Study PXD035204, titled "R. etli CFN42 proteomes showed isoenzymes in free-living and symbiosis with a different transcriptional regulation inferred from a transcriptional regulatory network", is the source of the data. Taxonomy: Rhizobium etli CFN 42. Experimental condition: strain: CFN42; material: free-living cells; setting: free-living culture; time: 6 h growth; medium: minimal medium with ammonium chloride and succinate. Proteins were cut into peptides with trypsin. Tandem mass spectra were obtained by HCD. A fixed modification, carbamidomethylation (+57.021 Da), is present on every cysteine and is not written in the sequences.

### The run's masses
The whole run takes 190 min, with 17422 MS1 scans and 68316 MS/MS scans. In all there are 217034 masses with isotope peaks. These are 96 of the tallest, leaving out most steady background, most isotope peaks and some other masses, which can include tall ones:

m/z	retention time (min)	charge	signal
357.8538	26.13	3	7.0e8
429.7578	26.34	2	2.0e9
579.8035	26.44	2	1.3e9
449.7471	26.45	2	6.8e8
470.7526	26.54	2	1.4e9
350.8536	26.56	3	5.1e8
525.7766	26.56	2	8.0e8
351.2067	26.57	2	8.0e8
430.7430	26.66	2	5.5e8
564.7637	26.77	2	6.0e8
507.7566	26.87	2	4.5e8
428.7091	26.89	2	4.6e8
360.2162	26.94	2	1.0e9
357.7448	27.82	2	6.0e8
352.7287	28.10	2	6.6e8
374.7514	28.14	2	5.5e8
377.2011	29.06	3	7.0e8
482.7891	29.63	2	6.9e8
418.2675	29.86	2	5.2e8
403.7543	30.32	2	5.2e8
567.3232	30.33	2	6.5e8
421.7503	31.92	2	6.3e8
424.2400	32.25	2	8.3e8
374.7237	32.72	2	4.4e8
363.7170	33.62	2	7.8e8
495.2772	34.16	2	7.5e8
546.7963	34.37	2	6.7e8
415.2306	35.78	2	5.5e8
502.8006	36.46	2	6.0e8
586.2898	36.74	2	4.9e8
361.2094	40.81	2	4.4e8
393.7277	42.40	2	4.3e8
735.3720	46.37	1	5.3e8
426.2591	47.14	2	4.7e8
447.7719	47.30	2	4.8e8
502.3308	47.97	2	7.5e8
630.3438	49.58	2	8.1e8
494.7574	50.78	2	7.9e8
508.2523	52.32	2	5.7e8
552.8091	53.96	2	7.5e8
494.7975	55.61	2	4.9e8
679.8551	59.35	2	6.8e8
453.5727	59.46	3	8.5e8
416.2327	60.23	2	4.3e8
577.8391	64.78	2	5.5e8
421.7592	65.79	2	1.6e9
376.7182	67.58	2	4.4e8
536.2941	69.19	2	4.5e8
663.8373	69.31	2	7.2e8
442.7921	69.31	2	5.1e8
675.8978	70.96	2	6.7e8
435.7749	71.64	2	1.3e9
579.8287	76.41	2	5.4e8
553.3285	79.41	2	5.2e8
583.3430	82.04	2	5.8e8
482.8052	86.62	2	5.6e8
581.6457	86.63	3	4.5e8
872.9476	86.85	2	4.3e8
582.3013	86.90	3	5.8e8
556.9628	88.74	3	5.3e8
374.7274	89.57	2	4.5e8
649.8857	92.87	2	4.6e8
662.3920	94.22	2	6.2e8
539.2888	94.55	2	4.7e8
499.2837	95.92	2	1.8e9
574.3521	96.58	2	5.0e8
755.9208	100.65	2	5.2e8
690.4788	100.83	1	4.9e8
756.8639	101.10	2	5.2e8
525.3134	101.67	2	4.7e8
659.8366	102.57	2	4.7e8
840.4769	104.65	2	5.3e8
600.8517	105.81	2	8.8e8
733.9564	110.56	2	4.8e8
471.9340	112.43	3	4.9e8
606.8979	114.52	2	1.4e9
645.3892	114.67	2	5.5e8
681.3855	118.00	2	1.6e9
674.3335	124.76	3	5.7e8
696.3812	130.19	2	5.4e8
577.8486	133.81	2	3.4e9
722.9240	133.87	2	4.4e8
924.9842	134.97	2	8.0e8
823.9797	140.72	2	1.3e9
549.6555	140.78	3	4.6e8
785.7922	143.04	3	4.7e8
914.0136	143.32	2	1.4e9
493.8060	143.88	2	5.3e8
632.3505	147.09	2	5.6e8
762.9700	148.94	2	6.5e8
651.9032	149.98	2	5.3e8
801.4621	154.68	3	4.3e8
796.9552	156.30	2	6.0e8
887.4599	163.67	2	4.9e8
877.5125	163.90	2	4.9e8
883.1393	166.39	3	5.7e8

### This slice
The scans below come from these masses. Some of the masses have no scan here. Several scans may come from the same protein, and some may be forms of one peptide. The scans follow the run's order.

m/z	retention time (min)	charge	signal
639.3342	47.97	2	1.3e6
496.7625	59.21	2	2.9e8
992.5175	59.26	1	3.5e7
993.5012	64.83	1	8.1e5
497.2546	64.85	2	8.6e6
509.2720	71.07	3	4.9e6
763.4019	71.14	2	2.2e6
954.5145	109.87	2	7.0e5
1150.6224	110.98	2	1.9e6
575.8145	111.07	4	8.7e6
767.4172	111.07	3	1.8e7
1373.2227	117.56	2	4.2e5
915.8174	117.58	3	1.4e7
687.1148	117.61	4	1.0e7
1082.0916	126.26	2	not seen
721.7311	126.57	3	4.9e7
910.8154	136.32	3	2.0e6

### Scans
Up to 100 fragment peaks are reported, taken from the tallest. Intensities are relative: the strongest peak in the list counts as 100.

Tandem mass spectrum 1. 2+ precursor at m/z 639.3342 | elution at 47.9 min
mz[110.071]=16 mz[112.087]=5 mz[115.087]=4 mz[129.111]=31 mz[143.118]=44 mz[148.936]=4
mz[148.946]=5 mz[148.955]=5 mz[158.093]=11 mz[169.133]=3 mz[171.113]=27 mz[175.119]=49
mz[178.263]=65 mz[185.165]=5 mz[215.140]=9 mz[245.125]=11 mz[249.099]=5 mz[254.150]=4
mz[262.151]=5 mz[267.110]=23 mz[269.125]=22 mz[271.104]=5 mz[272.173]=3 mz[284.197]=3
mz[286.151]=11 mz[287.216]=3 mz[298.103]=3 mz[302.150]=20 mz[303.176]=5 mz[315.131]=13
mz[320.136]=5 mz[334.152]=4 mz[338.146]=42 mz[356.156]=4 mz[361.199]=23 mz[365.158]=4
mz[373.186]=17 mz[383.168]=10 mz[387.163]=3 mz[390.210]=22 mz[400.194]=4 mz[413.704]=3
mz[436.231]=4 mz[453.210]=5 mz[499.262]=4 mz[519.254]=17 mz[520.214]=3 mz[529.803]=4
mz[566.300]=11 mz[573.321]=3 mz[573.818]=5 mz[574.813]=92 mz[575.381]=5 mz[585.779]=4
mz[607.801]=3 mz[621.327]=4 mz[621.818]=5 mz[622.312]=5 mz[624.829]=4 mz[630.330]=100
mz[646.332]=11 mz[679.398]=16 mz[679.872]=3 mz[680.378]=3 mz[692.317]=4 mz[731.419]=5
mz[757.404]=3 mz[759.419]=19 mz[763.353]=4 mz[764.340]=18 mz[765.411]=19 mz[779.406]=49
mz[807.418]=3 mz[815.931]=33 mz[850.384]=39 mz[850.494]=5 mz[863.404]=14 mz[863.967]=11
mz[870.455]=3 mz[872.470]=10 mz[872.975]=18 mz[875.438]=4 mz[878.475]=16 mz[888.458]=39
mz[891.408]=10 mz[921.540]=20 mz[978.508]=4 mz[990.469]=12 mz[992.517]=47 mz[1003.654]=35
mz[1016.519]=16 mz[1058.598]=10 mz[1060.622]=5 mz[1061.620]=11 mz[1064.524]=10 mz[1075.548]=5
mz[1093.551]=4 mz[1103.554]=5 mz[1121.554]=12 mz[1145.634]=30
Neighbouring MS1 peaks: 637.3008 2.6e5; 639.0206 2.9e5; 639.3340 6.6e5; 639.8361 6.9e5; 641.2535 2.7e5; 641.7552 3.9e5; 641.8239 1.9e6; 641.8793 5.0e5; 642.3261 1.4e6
Ions assigned: y1 = 175.119; y2 = 262.151; y3 = 390.210; y4 = 519.254; y6 = 779.406; y7 = 878.475; y8 = 992.517; y9++ = 574.813; b2 = 286.151; b3 = 400.194; b4 = 499.262; b5 = 646.332; b6 = 759.419; b7 = 888.458; b8 = 1016.519; b9 = 1103.554; y1-NH3 = 158.093; y2-NH3 = 245.125; y3-NH3 = 373.186; y9-NH3++ = 566.300; b2-NH3 = 269.125; b3-NH3 = 383.168; b7-H2O = 870.455; a6 = 731.419; a9 = 1075.548; parent-H2O++ = 630.330; immonium R-NH3 = 112.087
Peptide: ERNVFIEQSR
Confidence in the match: 99%
Protein: Elongation factor Ts (tsf, Q2K8Y6)

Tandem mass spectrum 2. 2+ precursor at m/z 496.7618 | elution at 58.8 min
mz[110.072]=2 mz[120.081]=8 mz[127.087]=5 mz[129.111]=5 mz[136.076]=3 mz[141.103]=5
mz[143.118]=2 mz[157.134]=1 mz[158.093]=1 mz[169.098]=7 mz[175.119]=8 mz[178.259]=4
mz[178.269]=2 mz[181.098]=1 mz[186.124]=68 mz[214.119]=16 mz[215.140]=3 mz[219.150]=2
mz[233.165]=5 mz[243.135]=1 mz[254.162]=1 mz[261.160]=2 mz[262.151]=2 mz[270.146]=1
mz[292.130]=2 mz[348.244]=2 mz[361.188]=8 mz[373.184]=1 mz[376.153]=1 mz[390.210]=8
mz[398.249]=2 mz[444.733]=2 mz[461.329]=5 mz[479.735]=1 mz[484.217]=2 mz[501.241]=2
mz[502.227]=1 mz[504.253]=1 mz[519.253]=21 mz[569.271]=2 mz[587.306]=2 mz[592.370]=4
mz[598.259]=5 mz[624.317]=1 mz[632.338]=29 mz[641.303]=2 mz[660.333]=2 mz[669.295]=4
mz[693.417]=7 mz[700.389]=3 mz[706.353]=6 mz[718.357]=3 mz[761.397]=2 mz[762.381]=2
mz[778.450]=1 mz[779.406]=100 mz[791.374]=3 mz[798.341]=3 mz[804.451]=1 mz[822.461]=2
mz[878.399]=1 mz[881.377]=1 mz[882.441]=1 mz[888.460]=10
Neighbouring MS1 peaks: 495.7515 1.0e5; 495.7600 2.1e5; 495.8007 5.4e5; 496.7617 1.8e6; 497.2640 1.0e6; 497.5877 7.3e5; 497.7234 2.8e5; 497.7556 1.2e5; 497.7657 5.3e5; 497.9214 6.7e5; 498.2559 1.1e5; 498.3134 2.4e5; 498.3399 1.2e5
Relative to scan 1, this peptide measures about 285.14 Da lighter. Shared peaks include that scan's y1, y2, y3, y4 and y6. Shifted by that mass: scan 1's b4 to 214.119 (b2 here), b5 to 361.188 (b3 here).
Ions assigned: y1 = 175.119; y2 = 262.151; y3 = 390.210; y4 = 519.253; y5 = 632.338; y6 = 779.406; b2 = 214.119; b3 = 361.188; y1-NH3 = 158.093; y3-NH3 = 373.184; y4-H2O = 501.241; y4-NH3 = 502.227; y6-H2O = 761.397; y6-NH3 = 762.381; a2 = 186.124; IE-CO internal = 215.140; FI-CO internal = 233.165; IE internal = 243.135; FI internal = 261.160; immonium F = 120.081
Peptide: NVFIEQSR
Confidence in the match: 99%
Protein: Elongation factor Ts (tsf, Q2K8Y6)

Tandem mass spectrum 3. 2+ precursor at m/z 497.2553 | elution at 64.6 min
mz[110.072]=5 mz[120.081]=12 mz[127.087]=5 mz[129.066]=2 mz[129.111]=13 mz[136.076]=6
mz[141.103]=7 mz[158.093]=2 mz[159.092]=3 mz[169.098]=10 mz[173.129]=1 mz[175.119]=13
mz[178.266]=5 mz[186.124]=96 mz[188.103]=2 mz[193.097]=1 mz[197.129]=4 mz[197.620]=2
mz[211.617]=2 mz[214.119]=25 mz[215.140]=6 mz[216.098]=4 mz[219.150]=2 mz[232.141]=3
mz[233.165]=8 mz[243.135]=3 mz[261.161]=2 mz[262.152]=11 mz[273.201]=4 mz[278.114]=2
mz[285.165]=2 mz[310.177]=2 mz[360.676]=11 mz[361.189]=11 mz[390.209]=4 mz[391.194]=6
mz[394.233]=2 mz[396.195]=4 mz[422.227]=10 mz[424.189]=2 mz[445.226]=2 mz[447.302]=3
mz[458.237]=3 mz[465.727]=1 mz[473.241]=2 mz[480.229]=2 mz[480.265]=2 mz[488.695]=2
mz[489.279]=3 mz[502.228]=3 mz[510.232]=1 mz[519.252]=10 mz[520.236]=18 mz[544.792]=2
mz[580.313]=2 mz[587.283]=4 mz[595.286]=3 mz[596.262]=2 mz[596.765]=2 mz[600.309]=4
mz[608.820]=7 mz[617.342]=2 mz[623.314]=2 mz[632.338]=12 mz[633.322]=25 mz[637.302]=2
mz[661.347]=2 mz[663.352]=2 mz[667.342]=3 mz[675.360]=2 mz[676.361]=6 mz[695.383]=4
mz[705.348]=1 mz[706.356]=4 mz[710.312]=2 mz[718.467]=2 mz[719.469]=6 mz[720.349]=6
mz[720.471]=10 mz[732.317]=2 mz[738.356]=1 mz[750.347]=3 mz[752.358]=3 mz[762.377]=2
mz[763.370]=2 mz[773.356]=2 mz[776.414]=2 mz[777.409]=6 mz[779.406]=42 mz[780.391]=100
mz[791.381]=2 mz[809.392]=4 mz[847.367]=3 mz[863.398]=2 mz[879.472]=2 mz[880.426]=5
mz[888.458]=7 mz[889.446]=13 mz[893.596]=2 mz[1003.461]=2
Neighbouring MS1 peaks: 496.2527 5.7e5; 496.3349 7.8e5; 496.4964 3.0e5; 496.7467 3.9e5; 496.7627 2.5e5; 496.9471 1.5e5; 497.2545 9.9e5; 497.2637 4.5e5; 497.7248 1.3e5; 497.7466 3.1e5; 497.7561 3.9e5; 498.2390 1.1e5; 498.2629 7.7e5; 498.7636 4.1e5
Relative to scan 2, the neutral mass is about 0.99 Da heavier. Recurring here: scan 2's b2, b3, y1 and y2. Shifted by that mass: that scan's y3 to 391.194, y4 to 520.236, y5 to 633.322, y6 to 780.391.
Ions assigned: y1 = 175.119; y2 = 262.152; y3 = 391.194; y4 = 520.236; y5 = 633.322; y6 = 780.391; b2 = 214.119; b3 = 361.189; y1-NH3 = 158.093; y4-H2O = 502.228; y6-H2O = 762.377; y6-NH3 = 763.370; a2 = 186.124; IE-CO internal = 215.140; FI-CO internal = 233.165; IE internal = 243.135; FI internal = 261.161; immonium F = 120.081
Peptide: NVFIEQ[+0.9840]SR
Confidence in the match: 98%
Protein: Elongation factor Ts (tsf, Q2K8Y6)

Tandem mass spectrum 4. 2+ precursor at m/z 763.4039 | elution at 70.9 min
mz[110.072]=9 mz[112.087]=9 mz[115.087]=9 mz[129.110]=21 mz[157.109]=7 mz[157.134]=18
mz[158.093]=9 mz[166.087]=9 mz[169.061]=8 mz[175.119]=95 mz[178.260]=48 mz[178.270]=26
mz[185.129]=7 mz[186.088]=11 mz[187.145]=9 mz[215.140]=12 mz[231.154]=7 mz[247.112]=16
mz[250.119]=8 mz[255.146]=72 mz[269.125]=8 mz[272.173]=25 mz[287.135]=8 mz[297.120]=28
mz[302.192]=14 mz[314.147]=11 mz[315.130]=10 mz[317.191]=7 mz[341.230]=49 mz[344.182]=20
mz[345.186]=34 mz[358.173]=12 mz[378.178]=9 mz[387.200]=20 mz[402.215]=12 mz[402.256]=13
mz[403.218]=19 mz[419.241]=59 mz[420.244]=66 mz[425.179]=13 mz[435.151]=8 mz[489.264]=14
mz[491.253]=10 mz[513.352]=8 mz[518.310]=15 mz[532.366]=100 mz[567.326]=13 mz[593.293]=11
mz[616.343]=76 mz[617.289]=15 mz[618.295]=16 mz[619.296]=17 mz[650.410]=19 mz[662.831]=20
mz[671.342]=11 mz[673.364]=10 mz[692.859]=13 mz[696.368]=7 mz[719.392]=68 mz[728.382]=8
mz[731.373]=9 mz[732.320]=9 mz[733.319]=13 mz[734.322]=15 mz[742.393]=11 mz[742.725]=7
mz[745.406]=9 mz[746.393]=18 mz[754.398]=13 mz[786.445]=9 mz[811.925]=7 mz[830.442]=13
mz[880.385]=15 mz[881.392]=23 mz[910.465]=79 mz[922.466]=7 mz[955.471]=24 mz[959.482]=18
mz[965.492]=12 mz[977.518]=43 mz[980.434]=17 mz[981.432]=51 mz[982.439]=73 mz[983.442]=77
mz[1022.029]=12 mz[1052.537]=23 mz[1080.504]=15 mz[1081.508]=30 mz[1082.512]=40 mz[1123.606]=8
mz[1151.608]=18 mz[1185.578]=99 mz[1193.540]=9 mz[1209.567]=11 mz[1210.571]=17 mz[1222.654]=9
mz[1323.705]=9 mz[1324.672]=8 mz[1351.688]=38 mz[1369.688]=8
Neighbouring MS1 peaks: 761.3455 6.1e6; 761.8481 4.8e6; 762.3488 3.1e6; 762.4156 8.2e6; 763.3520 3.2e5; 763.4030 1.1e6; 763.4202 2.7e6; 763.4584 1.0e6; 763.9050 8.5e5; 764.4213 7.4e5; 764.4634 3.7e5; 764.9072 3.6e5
Ions assigned: y1 = 175.119; y6 = 616.343; y7 = 731.373; y8 = 830.442; y9 = 959.482; y11 = 1185.578; y11++ = 593.293; y12++ = 671.342; b2 = 185.129; b3 = 341.230; b5 = 567.326; b6 = 696.368; b8 = 910.465; b9++ = 491.253; b10 = 1052.537; b11 = 1151.608; b12 = 1222.654; b13 = 1351.688; y1-H2O = 157.109; y1-NH3 = 158.093; y2-NH3 = 287.135; y3-NH3 = 358.173; y12-NH3++ = 662.831; a2 = 157.134; a11 = 1123.606; parent-H2O++ = 754.398; immonium R-NH3 = 112.087
Peptide: AIRPEEVDAAVAER
Confidence in the match: 99%
Protein: Elongation factor Ts (tsf, Q2K8Y6)

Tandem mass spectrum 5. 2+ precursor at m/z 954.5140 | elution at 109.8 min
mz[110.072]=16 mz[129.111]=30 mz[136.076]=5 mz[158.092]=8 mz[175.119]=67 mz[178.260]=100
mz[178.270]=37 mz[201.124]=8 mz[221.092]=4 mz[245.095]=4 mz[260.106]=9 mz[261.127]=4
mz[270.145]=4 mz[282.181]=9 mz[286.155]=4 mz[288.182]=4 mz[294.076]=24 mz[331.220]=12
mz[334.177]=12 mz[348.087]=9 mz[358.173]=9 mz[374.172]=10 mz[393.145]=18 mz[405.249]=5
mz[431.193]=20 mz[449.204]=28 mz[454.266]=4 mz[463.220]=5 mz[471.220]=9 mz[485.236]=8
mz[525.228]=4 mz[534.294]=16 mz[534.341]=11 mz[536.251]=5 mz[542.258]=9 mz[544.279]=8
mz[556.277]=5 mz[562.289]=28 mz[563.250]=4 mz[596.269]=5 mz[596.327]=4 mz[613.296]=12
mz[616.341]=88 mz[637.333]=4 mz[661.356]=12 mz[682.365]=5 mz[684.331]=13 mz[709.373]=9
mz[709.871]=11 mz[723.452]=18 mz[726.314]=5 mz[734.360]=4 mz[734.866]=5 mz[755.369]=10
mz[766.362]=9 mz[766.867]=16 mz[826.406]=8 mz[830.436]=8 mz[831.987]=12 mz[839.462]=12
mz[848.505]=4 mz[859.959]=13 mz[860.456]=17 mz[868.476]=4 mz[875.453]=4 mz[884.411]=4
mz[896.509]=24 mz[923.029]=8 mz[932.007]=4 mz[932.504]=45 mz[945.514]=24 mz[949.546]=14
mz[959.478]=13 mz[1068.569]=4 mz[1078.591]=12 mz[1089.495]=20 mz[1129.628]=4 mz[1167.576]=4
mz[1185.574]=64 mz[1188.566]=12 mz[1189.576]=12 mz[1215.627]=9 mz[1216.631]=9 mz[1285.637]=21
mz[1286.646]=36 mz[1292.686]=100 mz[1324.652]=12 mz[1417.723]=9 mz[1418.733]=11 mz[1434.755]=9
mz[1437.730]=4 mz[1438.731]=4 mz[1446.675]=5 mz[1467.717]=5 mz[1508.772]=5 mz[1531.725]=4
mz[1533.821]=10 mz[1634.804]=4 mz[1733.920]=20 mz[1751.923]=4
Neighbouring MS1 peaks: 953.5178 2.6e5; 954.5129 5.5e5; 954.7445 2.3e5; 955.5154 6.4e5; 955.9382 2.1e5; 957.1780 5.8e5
Against scan 4, the neutral mass is about 382.22 Da heavier. Shared peaks include that scan's y1, y6, y8, y9 and y11. Shifted by that mass, divided by the ion's charge: that scan's b3 to 723.452 (b7 here), b5 to 949.546 (b9 here), b6 to 1078.591 (b10 here), b8 to 1292.686 (b12 here), b9++ to 682.365 (b13++ here).
Ions assigned: y1 = 175.119; y6 = 616.341; y8 = 830.436; y9 = 959.478; y11 = 1185.574; y16++ = 868.476; b3 = 270.145; b5 = 454.266; b7 = 723.452; b9 = 949.546; b10 = 1078.591; b12 = 1292.686; b13++ = 682.365; b14 = 1434.755; b15 = 1533.821; b17 = 1733.920; y1-NH3 = 158.092; y3-NH3 = 358.173; y10-NH3++ = 536.251; y12-NH3 = 1324.652; y13-NH3 = 1437.730; y14-NH3 = 1508.772; y16-NH3++ = 859.959; b14-NH3 = 1417.723; b14-NH3++ = 709.373; parent-H2O++ = 945.514; APL internal = 282.181; b14-NH3++ M+1 = 709.871; y16-NH3++ M+1 = 860.456; b14-NH3 M+1 = 1418.733; y13-NH3 M+1 = 1438.731
Peptide: TAPLAIRPEEVDAAVAER
Confidence in the match: 99%
Protein: Elongation factor Ts (tsf, Q2K8Y6)

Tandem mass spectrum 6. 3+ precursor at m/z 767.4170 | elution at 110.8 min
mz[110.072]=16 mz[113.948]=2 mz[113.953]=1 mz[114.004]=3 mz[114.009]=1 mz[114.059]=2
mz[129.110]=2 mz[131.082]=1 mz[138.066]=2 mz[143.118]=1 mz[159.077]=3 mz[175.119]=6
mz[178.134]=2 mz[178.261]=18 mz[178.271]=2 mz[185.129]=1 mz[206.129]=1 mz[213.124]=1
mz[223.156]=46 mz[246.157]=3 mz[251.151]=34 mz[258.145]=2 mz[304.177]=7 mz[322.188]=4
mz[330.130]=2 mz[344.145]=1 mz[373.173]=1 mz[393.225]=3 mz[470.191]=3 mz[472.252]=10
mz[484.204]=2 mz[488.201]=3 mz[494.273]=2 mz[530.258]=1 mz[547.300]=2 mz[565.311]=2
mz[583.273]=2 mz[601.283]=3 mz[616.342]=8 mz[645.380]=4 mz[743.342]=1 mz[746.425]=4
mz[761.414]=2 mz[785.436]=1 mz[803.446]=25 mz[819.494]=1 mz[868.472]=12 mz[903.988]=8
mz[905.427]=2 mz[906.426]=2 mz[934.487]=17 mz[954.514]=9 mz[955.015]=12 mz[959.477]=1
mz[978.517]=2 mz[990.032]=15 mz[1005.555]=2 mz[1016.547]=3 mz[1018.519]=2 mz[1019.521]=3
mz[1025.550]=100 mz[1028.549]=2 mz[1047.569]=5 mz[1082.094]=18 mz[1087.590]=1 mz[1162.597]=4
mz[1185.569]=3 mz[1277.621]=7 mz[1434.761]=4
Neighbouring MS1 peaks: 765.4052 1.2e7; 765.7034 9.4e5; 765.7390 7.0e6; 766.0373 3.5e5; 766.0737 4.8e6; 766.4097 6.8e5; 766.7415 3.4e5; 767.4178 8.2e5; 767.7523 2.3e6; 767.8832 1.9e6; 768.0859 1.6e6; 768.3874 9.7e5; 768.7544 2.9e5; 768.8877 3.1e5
Against scan 5, this peptide measures about 392.22 Da heavier. Shared peaks include scan 5's y1, y6, y9, y11 and y16++.
Ions assigned: y1 = 175.119; y6 = 616.342; y9 = 959.477; y11 = 1185.569; y16++ = 868.472; y17++ = 903.988; y18++ = 954.514; y19++ = 990.032; y20++ = 1025.550; y21++ = 1082.094; b2 = 251.151; b3 = 322.188; b4 = 393.225; b5 = 494.273; b6 = 565.311; b15++ = 785.436; y20-H2O++ = 1016.547; b3-H2O = 304.177; b6-H2O = 547.300; b19-NH3++ = 955.015; a2 = 223.156; parent-H2O+++ = 761.414; IA internal = 185.129; EVD internal = 344.145; immonium H = 110.072
Peptide: HIAATAPLAIRPEEVDAAVAER
Confidence in the match: 99%
Protein: Elongation factor Ts (tsf, Q2K8Y6)

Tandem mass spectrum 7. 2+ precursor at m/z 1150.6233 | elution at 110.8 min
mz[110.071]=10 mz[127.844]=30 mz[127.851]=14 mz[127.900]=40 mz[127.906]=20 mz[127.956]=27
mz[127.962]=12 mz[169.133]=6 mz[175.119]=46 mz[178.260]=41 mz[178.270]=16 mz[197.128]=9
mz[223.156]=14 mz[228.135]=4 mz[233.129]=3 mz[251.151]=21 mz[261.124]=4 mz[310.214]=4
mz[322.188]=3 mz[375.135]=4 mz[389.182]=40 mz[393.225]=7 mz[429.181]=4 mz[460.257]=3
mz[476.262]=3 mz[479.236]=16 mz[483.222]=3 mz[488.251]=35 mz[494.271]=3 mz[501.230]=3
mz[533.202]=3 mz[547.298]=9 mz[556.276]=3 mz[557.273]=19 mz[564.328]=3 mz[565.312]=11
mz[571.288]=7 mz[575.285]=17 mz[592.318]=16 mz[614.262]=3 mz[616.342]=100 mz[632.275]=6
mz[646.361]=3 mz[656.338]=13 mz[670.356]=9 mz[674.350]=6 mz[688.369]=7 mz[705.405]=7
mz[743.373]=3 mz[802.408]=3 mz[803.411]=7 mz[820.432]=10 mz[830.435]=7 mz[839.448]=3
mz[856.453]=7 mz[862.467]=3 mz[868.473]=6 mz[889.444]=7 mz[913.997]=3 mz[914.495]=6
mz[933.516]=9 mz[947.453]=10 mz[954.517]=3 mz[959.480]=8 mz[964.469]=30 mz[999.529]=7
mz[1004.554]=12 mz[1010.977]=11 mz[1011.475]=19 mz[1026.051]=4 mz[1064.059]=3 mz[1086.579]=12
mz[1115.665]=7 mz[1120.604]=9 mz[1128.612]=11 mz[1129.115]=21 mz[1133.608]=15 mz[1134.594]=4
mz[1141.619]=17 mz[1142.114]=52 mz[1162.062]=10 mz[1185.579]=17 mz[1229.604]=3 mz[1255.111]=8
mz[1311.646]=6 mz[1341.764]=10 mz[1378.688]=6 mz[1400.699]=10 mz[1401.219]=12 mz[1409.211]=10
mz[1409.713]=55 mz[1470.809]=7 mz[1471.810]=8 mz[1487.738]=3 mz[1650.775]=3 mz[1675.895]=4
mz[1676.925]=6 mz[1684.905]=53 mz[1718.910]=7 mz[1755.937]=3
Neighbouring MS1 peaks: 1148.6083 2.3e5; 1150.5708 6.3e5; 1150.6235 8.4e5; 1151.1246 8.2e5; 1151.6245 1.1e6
Same neutral mass as scan 6, at another charge and at about the same time. Shared peaks include that scan's b5, b6, y1, y6, y9, y11, y16++ and y18++.
Ions assigned: y1 = 175.119; y6 = 616.342; y8 = 830.435; y9 = 959.480; y11 = 1185.579; y16++ = 868.473; y18++ = 954.517; b2 = 251.151; b3 = 322.188; b4 = 393.225; b5 = 494.271; b6 = 565.312; b11 = 1115.665; b13 = 1341.764; b14 = 1470.809; b16 = 1684.905; b17 = 1755.937; b18++ = 913.997; y16-NH3 = 1718.910; b5-H2O = 476.262; b6-H2O = 547.298; a2 = 223.156; parent-H2O++ = 1141.619; parent-NH3++ = 1142.114; immonium H = 110.071; b18++ M+1 = 914.495; b14 M+1 = 1471.810
Peptide: HIAATAPLAIRPEEVDAAVAER
Confidence in the match: 99%
Protein: Elongation factor Ts (tsf, Q2K8Y6)

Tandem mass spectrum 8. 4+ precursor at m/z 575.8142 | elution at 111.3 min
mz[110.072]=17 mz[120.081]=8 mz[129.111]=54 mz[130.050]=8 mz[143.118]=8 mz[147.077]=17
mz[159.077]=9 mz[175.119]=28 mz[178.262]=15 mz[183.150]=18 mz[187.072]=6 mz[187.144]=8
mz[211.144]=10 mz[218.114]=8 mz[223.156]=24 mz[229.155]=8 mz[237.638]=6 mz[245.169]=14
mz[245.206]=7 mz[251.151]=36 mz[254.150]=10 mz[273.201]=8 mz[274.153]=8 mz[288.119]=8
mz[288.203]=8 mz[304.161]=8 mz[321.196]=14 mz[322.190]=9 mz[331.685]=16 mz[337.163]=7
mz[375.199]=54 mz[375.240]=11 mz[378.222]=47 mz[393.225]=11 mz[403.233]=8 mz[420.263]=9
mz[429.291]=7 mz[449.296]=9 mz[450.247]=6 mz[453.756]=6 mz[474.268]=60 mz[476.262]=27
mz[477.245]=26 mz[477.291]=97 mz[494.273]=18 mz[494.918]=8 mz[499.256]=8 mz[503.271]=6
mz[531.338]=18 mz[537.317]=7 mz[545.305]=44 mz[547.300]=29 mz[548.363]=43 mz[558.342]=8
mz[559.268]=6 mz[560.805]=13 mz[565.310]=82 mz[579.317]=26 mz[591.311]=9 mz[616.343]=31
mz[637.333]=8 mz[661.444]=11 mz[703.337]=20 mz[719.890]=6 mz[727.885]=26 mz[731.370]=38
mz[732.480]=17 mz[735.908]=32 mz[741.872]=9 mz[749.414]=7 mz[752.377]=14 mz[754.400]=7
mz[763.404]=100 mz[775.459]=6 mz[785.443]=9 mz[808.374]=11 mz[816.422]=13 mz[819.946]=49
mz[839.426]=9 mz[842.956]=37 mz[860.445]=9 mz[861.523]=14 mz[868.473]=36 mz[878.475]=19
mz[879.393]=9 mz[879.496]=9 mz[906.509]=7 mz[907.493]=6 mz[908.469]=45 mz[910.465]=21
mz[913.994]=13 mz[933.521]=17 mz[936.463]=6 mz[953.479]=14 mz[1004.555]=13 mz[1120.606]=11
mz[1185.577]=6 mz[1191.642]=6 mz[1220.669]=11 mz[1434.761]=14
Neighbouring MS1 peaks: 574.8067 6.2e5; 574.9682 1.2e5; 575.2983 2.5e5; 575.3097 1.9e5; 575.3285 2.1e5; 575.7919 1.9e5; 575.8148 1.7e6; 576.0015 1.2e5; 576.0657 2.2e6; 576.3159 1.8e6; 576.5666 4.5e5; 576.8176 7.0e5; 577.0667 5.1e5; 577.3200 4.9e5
The same neutral mass as scan 6, at another charge. The peaks in common include scan 6's b4, b5, b6, b15++, y1, y6, y11 and y16++.
Ions assigned: y1 = 175.119; y2 = 304.161; y3 = 375.199; y4 = 474.268; y4++ = 237.638; y5 = 545.305; y6 = 616.343; y7 = 731.370; y11 = 1185.577; y13++ = 727.885; y14++ = 763.404; y15++ = 819.946; y16++ = 868.473; y16+++ = 579.317; b2 = 251.151; b3 = 322.190; b4 = 393.225; b5 = 494.273; b6 = 565.310; b7++ = 331.685; b11++ = 558.342; b14++ = 735.908; b15++ = 785.443; b16++ = 842.956; b17++ = 878.475; b18++ = 913.994; y14-H2O++ = 754.400; b5-H2O = 476.262; b6-H2O = 547.300; b6-H2O++ = 274.153; a2 = 223.156; a6 = 537.317; DA-CO internal = 159.077; PL-CO internal = 183.150; DA internal = 187.072; PL internal = 211.144; immonium H = 110.072
Peptide: HIAATAPLAIRPEEVDAAVAER
Confidence in the match: 99%
Protein: Elongation factor Ts (tsf, Q2K8Y6)

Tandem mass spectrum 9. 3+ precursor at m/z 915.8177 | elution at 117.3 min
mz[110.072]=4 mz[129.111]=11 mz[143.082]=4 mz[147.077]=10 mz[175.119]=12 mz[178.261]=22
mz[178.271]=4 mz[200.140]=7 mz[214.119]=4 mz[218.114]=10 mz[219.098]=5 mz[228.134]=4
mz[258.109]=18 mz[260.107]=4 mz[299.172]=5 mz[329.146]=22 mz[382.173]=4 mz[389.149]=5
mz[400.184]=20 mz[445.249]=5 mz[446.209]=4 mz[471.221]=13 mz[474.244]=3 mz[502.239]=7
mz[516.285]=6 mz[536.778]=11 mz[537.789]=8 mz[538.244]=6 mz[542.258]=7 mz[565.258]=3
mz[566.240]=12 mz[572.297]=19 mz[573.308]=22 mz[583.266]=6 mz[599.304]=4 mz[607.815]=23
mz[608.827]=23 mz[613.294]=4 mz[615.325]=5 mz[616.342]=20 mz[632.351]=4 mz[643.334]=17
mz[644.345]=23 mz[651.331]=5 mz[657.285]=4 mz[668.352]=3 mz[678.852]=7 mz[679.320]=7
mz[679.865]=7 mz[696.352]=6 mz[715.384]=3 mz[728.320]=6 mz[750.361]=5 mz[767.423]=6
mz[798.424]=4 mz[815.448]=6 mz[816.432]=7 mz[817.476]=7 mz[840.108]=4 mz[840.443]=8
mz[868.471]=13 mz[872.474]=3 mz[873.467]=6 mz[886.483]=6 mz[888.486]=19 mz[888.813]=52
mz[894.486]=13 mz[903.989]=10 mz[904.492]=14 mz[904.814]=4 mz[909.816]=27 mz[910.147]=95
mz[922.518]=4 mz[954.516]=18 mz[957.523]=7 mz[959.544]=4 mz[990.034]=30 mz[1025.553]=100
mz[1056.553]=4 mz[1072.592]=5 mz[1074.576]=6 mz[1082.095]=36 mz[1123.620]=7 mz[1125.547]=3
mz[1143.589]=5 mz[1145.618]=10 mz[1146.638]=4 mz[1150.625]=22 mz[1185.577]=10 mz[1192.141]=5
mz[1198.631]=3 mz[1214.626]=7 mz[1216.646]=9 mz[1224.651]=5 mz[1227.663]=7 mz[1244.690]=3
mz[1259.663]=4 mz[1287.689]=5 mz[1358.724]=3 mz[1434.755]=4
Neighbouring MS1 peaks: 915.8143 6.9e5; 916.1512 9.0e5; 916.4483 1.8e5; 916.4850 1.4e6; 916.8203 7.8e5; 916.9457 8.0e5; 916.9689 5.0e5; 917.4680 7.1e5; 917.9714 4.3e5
Against scan 7, this peptide measures about 445.20 Da heavier. Recurring here: that scan's y1, y6, y11, y16++ and y18++. Moved by the same mass: scan 7's b2 to 696.352 (b6 here).
Ions assigned: y1 = 175.119; y6 = 616.342; y11 = 1185.577; y16++ = 868.471; y17++ = 903.989; y18++ = 954.516; y19++ = 990.034; y20++ = 1025.553; y21++ = 1082.095; y22++ = 1150.625; y23+++ = 816.432; y24++ = 1259.663; y24+++ = 840.108; b2 = 228.134; b3 = 299.172; b4 = 446.209; b5 = 583.266; b6 = 696.352; y24-CH4SO++ = 1227.663; b5-H2O = 565.258; b5-NH3 = 566.240; b6-CH4SO = 632.351; b6-NH3 = 679.320; b7-NH3 = 750.361; b20-H2O++ = 1056.553; a2 = 200.140; a6 = 668.352; parent-CH4SO+++ = 894.486; parent-H2O+++ = 909.816; parent-NH3+++ = 910.147; AA internal = 143.082; DAA internal = 258.109; immonium H = 110.072; y24+++ M+1 = 840.443; y17++ M+1 = 904.492
Peptide: QVAM[+15.9949]HIAATAPLAIRPEEVDAAVAER
Confidence in the match: 90%
Protein: Elongation factor Ts (tsf, Q2K8Y6)

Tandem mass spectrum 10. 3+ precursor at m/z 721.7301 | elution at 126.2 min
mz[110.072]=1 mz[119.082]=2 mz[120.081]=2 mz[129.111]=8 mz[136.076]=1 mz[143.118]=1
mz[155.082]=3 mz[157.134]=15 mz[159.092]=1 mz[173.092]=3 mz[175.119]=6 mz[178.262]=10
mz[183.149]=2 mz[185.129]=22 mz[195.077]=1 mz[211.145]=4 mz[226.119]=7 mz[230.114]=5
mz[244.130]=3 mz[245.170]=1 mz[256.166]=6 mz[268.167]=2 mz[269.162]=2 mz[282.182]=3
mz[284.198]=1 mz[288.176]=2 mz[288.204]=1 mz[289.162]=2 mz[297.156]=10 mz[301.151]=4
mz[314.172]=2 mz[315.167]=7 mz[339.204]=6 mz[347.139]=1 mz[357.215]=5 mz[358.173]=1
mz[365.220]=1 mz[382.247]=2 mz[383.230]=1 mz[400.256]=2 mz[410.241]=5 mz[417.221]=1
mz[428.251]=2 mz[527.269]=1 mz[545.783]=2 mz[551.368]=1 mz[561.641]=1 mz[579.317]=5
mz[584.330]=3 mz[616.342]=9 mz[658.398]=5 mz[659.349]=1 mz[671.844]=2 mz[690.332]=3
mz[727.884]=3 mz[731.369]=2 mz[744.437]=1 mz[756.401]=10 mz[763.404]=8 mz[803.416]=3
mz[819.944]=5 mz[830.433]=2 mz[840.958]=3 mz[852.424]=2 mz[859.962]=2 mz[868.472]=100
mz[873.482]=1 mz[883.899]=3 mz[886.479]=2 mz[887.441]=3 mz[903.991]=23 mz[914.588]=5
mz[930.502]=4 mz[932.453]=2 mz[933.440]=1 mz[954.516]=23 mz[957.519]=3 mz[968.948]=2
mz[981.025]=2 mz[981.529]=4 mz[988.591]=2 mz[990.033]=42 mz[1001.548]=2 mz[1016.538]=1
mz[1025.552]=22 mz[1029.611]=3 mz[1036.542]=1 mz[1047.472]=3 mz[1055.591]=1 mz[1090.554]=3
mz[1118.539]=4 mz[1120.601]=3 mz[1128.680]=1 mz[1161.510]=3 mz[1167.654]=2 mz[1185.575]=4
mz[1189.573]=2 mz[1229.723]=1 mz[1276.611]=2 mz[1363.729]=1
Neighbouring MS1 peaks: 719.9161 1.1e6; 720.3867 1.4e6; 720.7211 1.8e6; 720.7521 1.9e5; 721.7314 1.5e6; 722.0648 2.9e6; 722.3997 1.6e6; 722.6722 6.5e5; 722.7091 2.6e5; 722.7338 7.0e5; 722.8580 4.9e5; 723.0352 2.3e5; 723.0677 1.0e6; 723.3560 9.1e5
Against scan 8, the neutral mass is about 137.06 Da lighter. The peaks in common include that scan's y1, y6, y7, y11, y13++, y14++, y15++ and y16++. Shifted by that mass: scan 8's b3 to 185.129 (b2 here), b4 to 256.166 (b3 here), b5 to 357.215 (b4 here), b6 to 428.251 (b5 here).
Ions assigned: y1 = 175.119; y6 = 616.342; y7 = 731.369; y8 = 830.433; y11 = 1185.575; y13++ = 727.884; y14++ = 763.404; y15++ = 819.944; y16++ = 868.472; y17++ = 903.991; y18++ = 954.516; y19++ = 990.033; y20++ = 1025.552; b2 = 185.129; b3 = 256.166; b4 = 357.215; b5 = 428.251; y3-NH3 = 358.173; y16-NH3++ = 859.962; y19-H2O++ = 981.025; y19-NH3++ = 981.529; y20-H2O++ = 1016.538; b4-H2O = 339.204; b5-H2O = 410.241; b18-NH3++ = 886.479; a2 = 157.134; a5 = 400.256; AT-H2O internal = 155.082; AT internal = 173.092; PL-CO internal = 183.149; PL internal = 211.145; AAT-H2O internal = 226.119; AAT internal = 244.130; APL internal = 282.182; AATA internal = 315.167; TAPL internal = 383.230; PLAIR internal = 551.368
Peptide: IAATAPLAIRPEEVDAAVAER
Confidence in the match: 99%
Protein: Elongation factor Ts (tsf, Q2K8Y6)

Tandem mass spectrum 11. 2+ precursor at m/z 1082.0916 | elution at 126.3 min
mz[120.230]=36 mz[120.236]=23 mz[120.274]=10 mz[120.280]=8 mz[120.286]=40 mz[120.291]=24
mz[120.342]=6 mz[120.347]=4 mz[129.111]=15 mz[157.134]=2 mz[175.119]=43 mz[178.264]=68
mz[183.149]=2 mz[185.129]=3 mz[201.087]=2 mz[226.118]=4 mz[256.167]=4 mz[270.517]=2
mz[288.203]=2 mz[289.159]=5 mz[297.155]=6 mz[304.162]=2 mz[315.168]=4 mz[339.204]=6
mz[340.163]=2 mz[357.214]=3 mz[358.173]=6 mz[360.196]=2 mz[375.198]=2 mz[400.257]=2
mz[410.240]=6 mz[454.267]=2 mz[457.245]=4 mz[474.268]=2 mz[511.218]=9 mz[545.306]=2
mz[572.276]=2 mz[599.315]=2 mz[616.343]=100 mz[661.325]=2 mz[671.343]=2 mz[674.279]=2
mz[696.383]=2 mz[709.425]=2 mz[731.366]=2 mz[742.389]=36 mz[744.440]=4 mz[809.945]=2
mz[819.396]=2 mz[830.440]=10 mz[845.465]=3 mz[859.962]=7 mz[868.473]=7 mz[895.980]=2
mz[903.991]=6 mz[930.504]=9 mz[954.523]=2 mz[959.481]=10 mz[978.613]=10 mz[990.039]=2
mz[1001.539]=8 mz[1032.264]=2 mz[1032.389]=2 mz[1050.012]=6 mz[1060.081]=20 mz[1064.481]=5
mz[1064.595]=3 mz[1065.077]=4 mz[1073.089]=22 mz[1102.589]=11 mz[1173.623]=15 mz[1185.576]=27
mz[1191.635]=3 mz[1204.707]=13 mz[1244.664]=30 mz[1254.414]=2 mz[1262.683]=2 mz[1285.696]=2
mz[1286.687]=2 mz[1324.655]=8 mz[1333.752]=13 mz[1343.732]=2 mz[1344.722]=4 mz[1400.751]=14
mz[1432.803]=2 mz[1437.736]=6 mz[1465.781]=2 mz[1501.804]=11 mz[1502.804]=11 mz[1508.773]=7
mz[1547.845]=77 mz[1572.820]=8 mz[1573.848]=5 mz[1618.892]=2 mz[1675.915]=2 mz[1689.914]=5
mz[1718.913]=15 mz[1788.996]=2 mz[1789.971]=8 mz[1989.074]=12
The same neutral mass as scan 10, in a different charge state and at about the same time. Shared peaks include that scan's y6, y7, y8, y11, y16++, y17++, y18++ and y19++.
Ions assigned: y1 = 175.119; y2 = 304.162; y3 = 375.198; y4 = 474.268; y5 = 545.306; y6 = 616.343; y7 = 731.366; y8 = 830.440; y9 = 959.481; y11 = 1185.576; y12++ = 671.343; y16++ = 868.473; y17++ = 903.991; y18++ = 954.523; y19++ = 990.039; b2 = 185.129; b3 = 256.167; b4 = 357.214; b8 = 709.425; b10 = 978.613; b12 = 1204.707; b13 = 1333.752; b15 = 1547.845; b16 = 1618.892; b16++ = 809.945; b17 = 1689.914; b17++ = 845.465; b18 = 1788.996; b20 = 1989.074; y3-NH3 = 358.173; y4-NH3 = 457.245; y6-NH3 = 599.315; y12-NH3 = 1324.655; y13-NH3 = 1437.736; y14-NH3 = 1508.773; y16-NH3 = 1718.913; y16-NH3++ = 859.962; b4-H2O = 339.204; b5-H2O = 410.240; a2 = 157.134; parent-H2O++ = 1073.089; AE internal = 201.087; AATA internal = 315.168
Peptide: IAATAPLAIRPEEVDAAVAER
Confidence in the match: 99%
Protein: Elongation factor Ts (tsf, Q2K8Y6)

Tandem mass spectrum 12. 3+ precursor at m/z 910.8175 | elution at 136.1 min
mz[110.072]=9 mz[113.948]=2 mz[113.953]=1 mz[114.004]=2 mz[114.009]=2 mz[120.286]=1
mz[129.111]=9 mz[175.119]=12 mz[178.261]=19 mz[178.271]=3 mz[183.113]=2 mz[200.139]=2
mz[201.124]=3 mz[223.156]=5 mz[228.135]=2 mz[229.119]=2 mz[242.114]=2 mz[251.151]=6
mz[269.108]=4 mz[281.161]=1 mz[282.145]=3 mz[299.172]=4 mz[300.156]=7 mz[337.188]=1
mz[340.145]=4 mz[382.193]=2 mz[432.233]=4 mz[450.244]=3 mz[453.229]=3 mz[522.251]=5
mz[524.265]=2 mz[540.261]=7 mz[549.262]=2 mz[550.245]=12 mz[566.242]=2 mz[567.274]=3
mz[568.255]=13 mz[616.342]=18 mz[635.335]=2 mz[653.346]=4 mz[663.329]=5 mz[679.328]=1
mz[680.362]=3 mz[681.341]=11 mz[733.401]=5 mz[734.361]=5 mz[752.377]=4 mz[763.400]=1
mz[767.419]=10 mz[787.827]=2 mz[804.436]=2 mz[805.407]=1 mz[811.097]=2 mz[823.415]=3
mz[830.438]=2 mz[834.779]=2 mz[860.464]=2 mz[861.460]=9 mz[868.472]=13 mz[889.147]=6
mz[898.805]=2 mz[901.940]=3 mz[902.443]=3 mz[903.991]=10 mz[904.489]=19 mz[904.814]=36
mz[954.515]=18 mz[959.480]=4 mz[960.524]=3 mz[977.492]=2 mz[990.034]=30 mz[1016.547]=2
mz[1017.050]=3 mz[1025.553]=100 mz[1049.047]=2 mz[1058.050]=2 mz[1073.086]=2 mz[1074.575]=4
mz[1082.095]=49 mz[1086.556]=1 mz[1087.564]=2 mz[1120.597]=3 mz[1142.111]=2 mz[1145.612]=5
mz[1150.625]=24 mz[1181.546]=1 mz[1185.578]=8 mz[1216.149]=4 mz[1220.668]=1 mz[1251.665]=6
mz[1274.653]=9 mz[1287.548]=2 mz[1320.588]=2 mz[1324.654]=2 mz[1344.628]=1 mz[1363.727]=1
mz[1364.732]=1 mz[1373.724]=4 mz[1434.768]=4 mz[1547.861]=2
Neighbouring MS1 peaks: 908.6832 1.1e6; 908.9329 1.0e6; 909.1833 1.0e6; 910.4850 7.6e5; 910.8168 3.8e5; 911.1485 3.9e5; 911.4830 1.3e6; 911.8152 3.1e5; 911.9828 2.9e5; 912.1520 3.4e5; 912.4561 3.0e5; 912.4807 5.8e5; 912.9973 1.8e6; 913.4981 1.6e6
Against scan 9, the neutral mass is about 15.00 Da lighter. Recurring here: that scan's y11, y16++, y17++, y18++, y19++, y20++, y21++ and y22++. Moved by the same mass: scan 9's b5 to 568.255, b6 to 681.341.
Ions assigned: y1 = 175.119; y6 = 616.342; y8 = 830.438; y9 = 959.480; y11 = 1185.578; y14++ = 763.400; y16++ = 868.472; y17++ = 903.991; y18++ = 954.515; y19++ = 990.034; y20++ = 1025.553; y21++ = 1082.095; y22++ = 1150.625; y23++ = 1216.149; y23+++ = 811.097; y24++ = 1251.665; y24+++ = 834.779; b2 = 229.119; b3 = 300.156; b5 = 568.255; b6 = 681.341; b7 = 752.377; b8 = 823.415; b20++ = 1058.050; y12-NH3 = 1324.654; y20-H2O++ = 1016.547; y21-H2O++ = 1073.086; y22-NH3++ = 1142.111; b3-H2O = 282.145; b5-H2O = 550.245; b6-H2O = 663.329; b7-H2O = 734.361; b8-H2O = 805.407; b10-H2O = 977.492; b20-H2O++ = 1049.047; a2 = 201.124; a5 = 540.261; a6 = 653.346; parent-H2O+++ = 904.814; HI-CO internal = 223.156; HI internal = 251.151; MH internal = 269.108; AMH internal = 340.145; MHI internal = 382.193; AMHI internal = 453.229; immonium H = 110.072; y17++ M+1 = 904.489; y20-H2O++ M+1 = 1017.050
Peptide: Q[+0.9840]VAMHIAATAPLAIRPEEVDAAVAER
Confidence in the match: 98%
Protein: Elongation factor Ts (tsf, Q2K8Y6)

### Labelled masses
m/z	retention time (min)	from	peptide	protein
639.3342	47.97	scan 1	ERNVFIEQSR	tsf
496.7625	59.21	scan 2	NVFIEQSR	tsf
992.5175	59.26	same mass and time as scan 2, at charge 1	NVFIEQSR	tsf
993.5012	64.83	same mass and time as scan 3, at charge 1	NVFIEQ[+0.9840]SR	tsf
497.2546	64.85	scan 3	NVFIEQ[+0.9840]SR	tsf
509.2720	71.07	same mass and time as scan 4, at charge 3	AIRPEEVDAAVAER	tsf
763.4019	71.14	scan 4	AIRPEEVDAAVAER	tsf
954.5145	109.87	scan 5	TAPLAIRPEEVDAAVAER	tsf
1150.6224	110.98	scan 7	HIAATAPLAIRPEEVDAAVAER	tsf
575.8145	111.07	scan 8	HIAATAPLAIRPEEVDAAVAER	tsf
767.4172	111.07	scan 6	HIAATAPLAIRPEEVDAAVAER	tsf
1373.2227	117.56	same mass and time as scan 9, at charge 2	QVAM[+15.9949]HIAATAPLAIRPEEVDAAVAER	tsf
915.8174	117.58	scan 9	QVAM[+15.9949]HIAATAPLAIRPEEVDAAVAER	tsf
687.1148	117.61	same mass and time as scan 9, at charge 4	QVAM[+15.9949]HIAATAPLAIRPEEVDAAVAER	tsf
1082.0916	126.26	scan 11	IAATAPLAIRPEEVDAAVAER	tsf
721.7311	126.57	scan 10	IAATAPLAIRPEEVDAAVAER	tsf
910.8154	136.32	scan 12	Q[+0.9840]VAMHIAATAPLAIRPEEVDAAVAER	tsf

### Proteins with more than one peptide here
- Scans 1, 2, 3, 4, 5, 6, 7, 8, 9, 10, 11 and 12: 7 peptides of Elongation factor Ts (tsf, Q2K8Y6). These scans cover residues 188-223 of its 308 residues.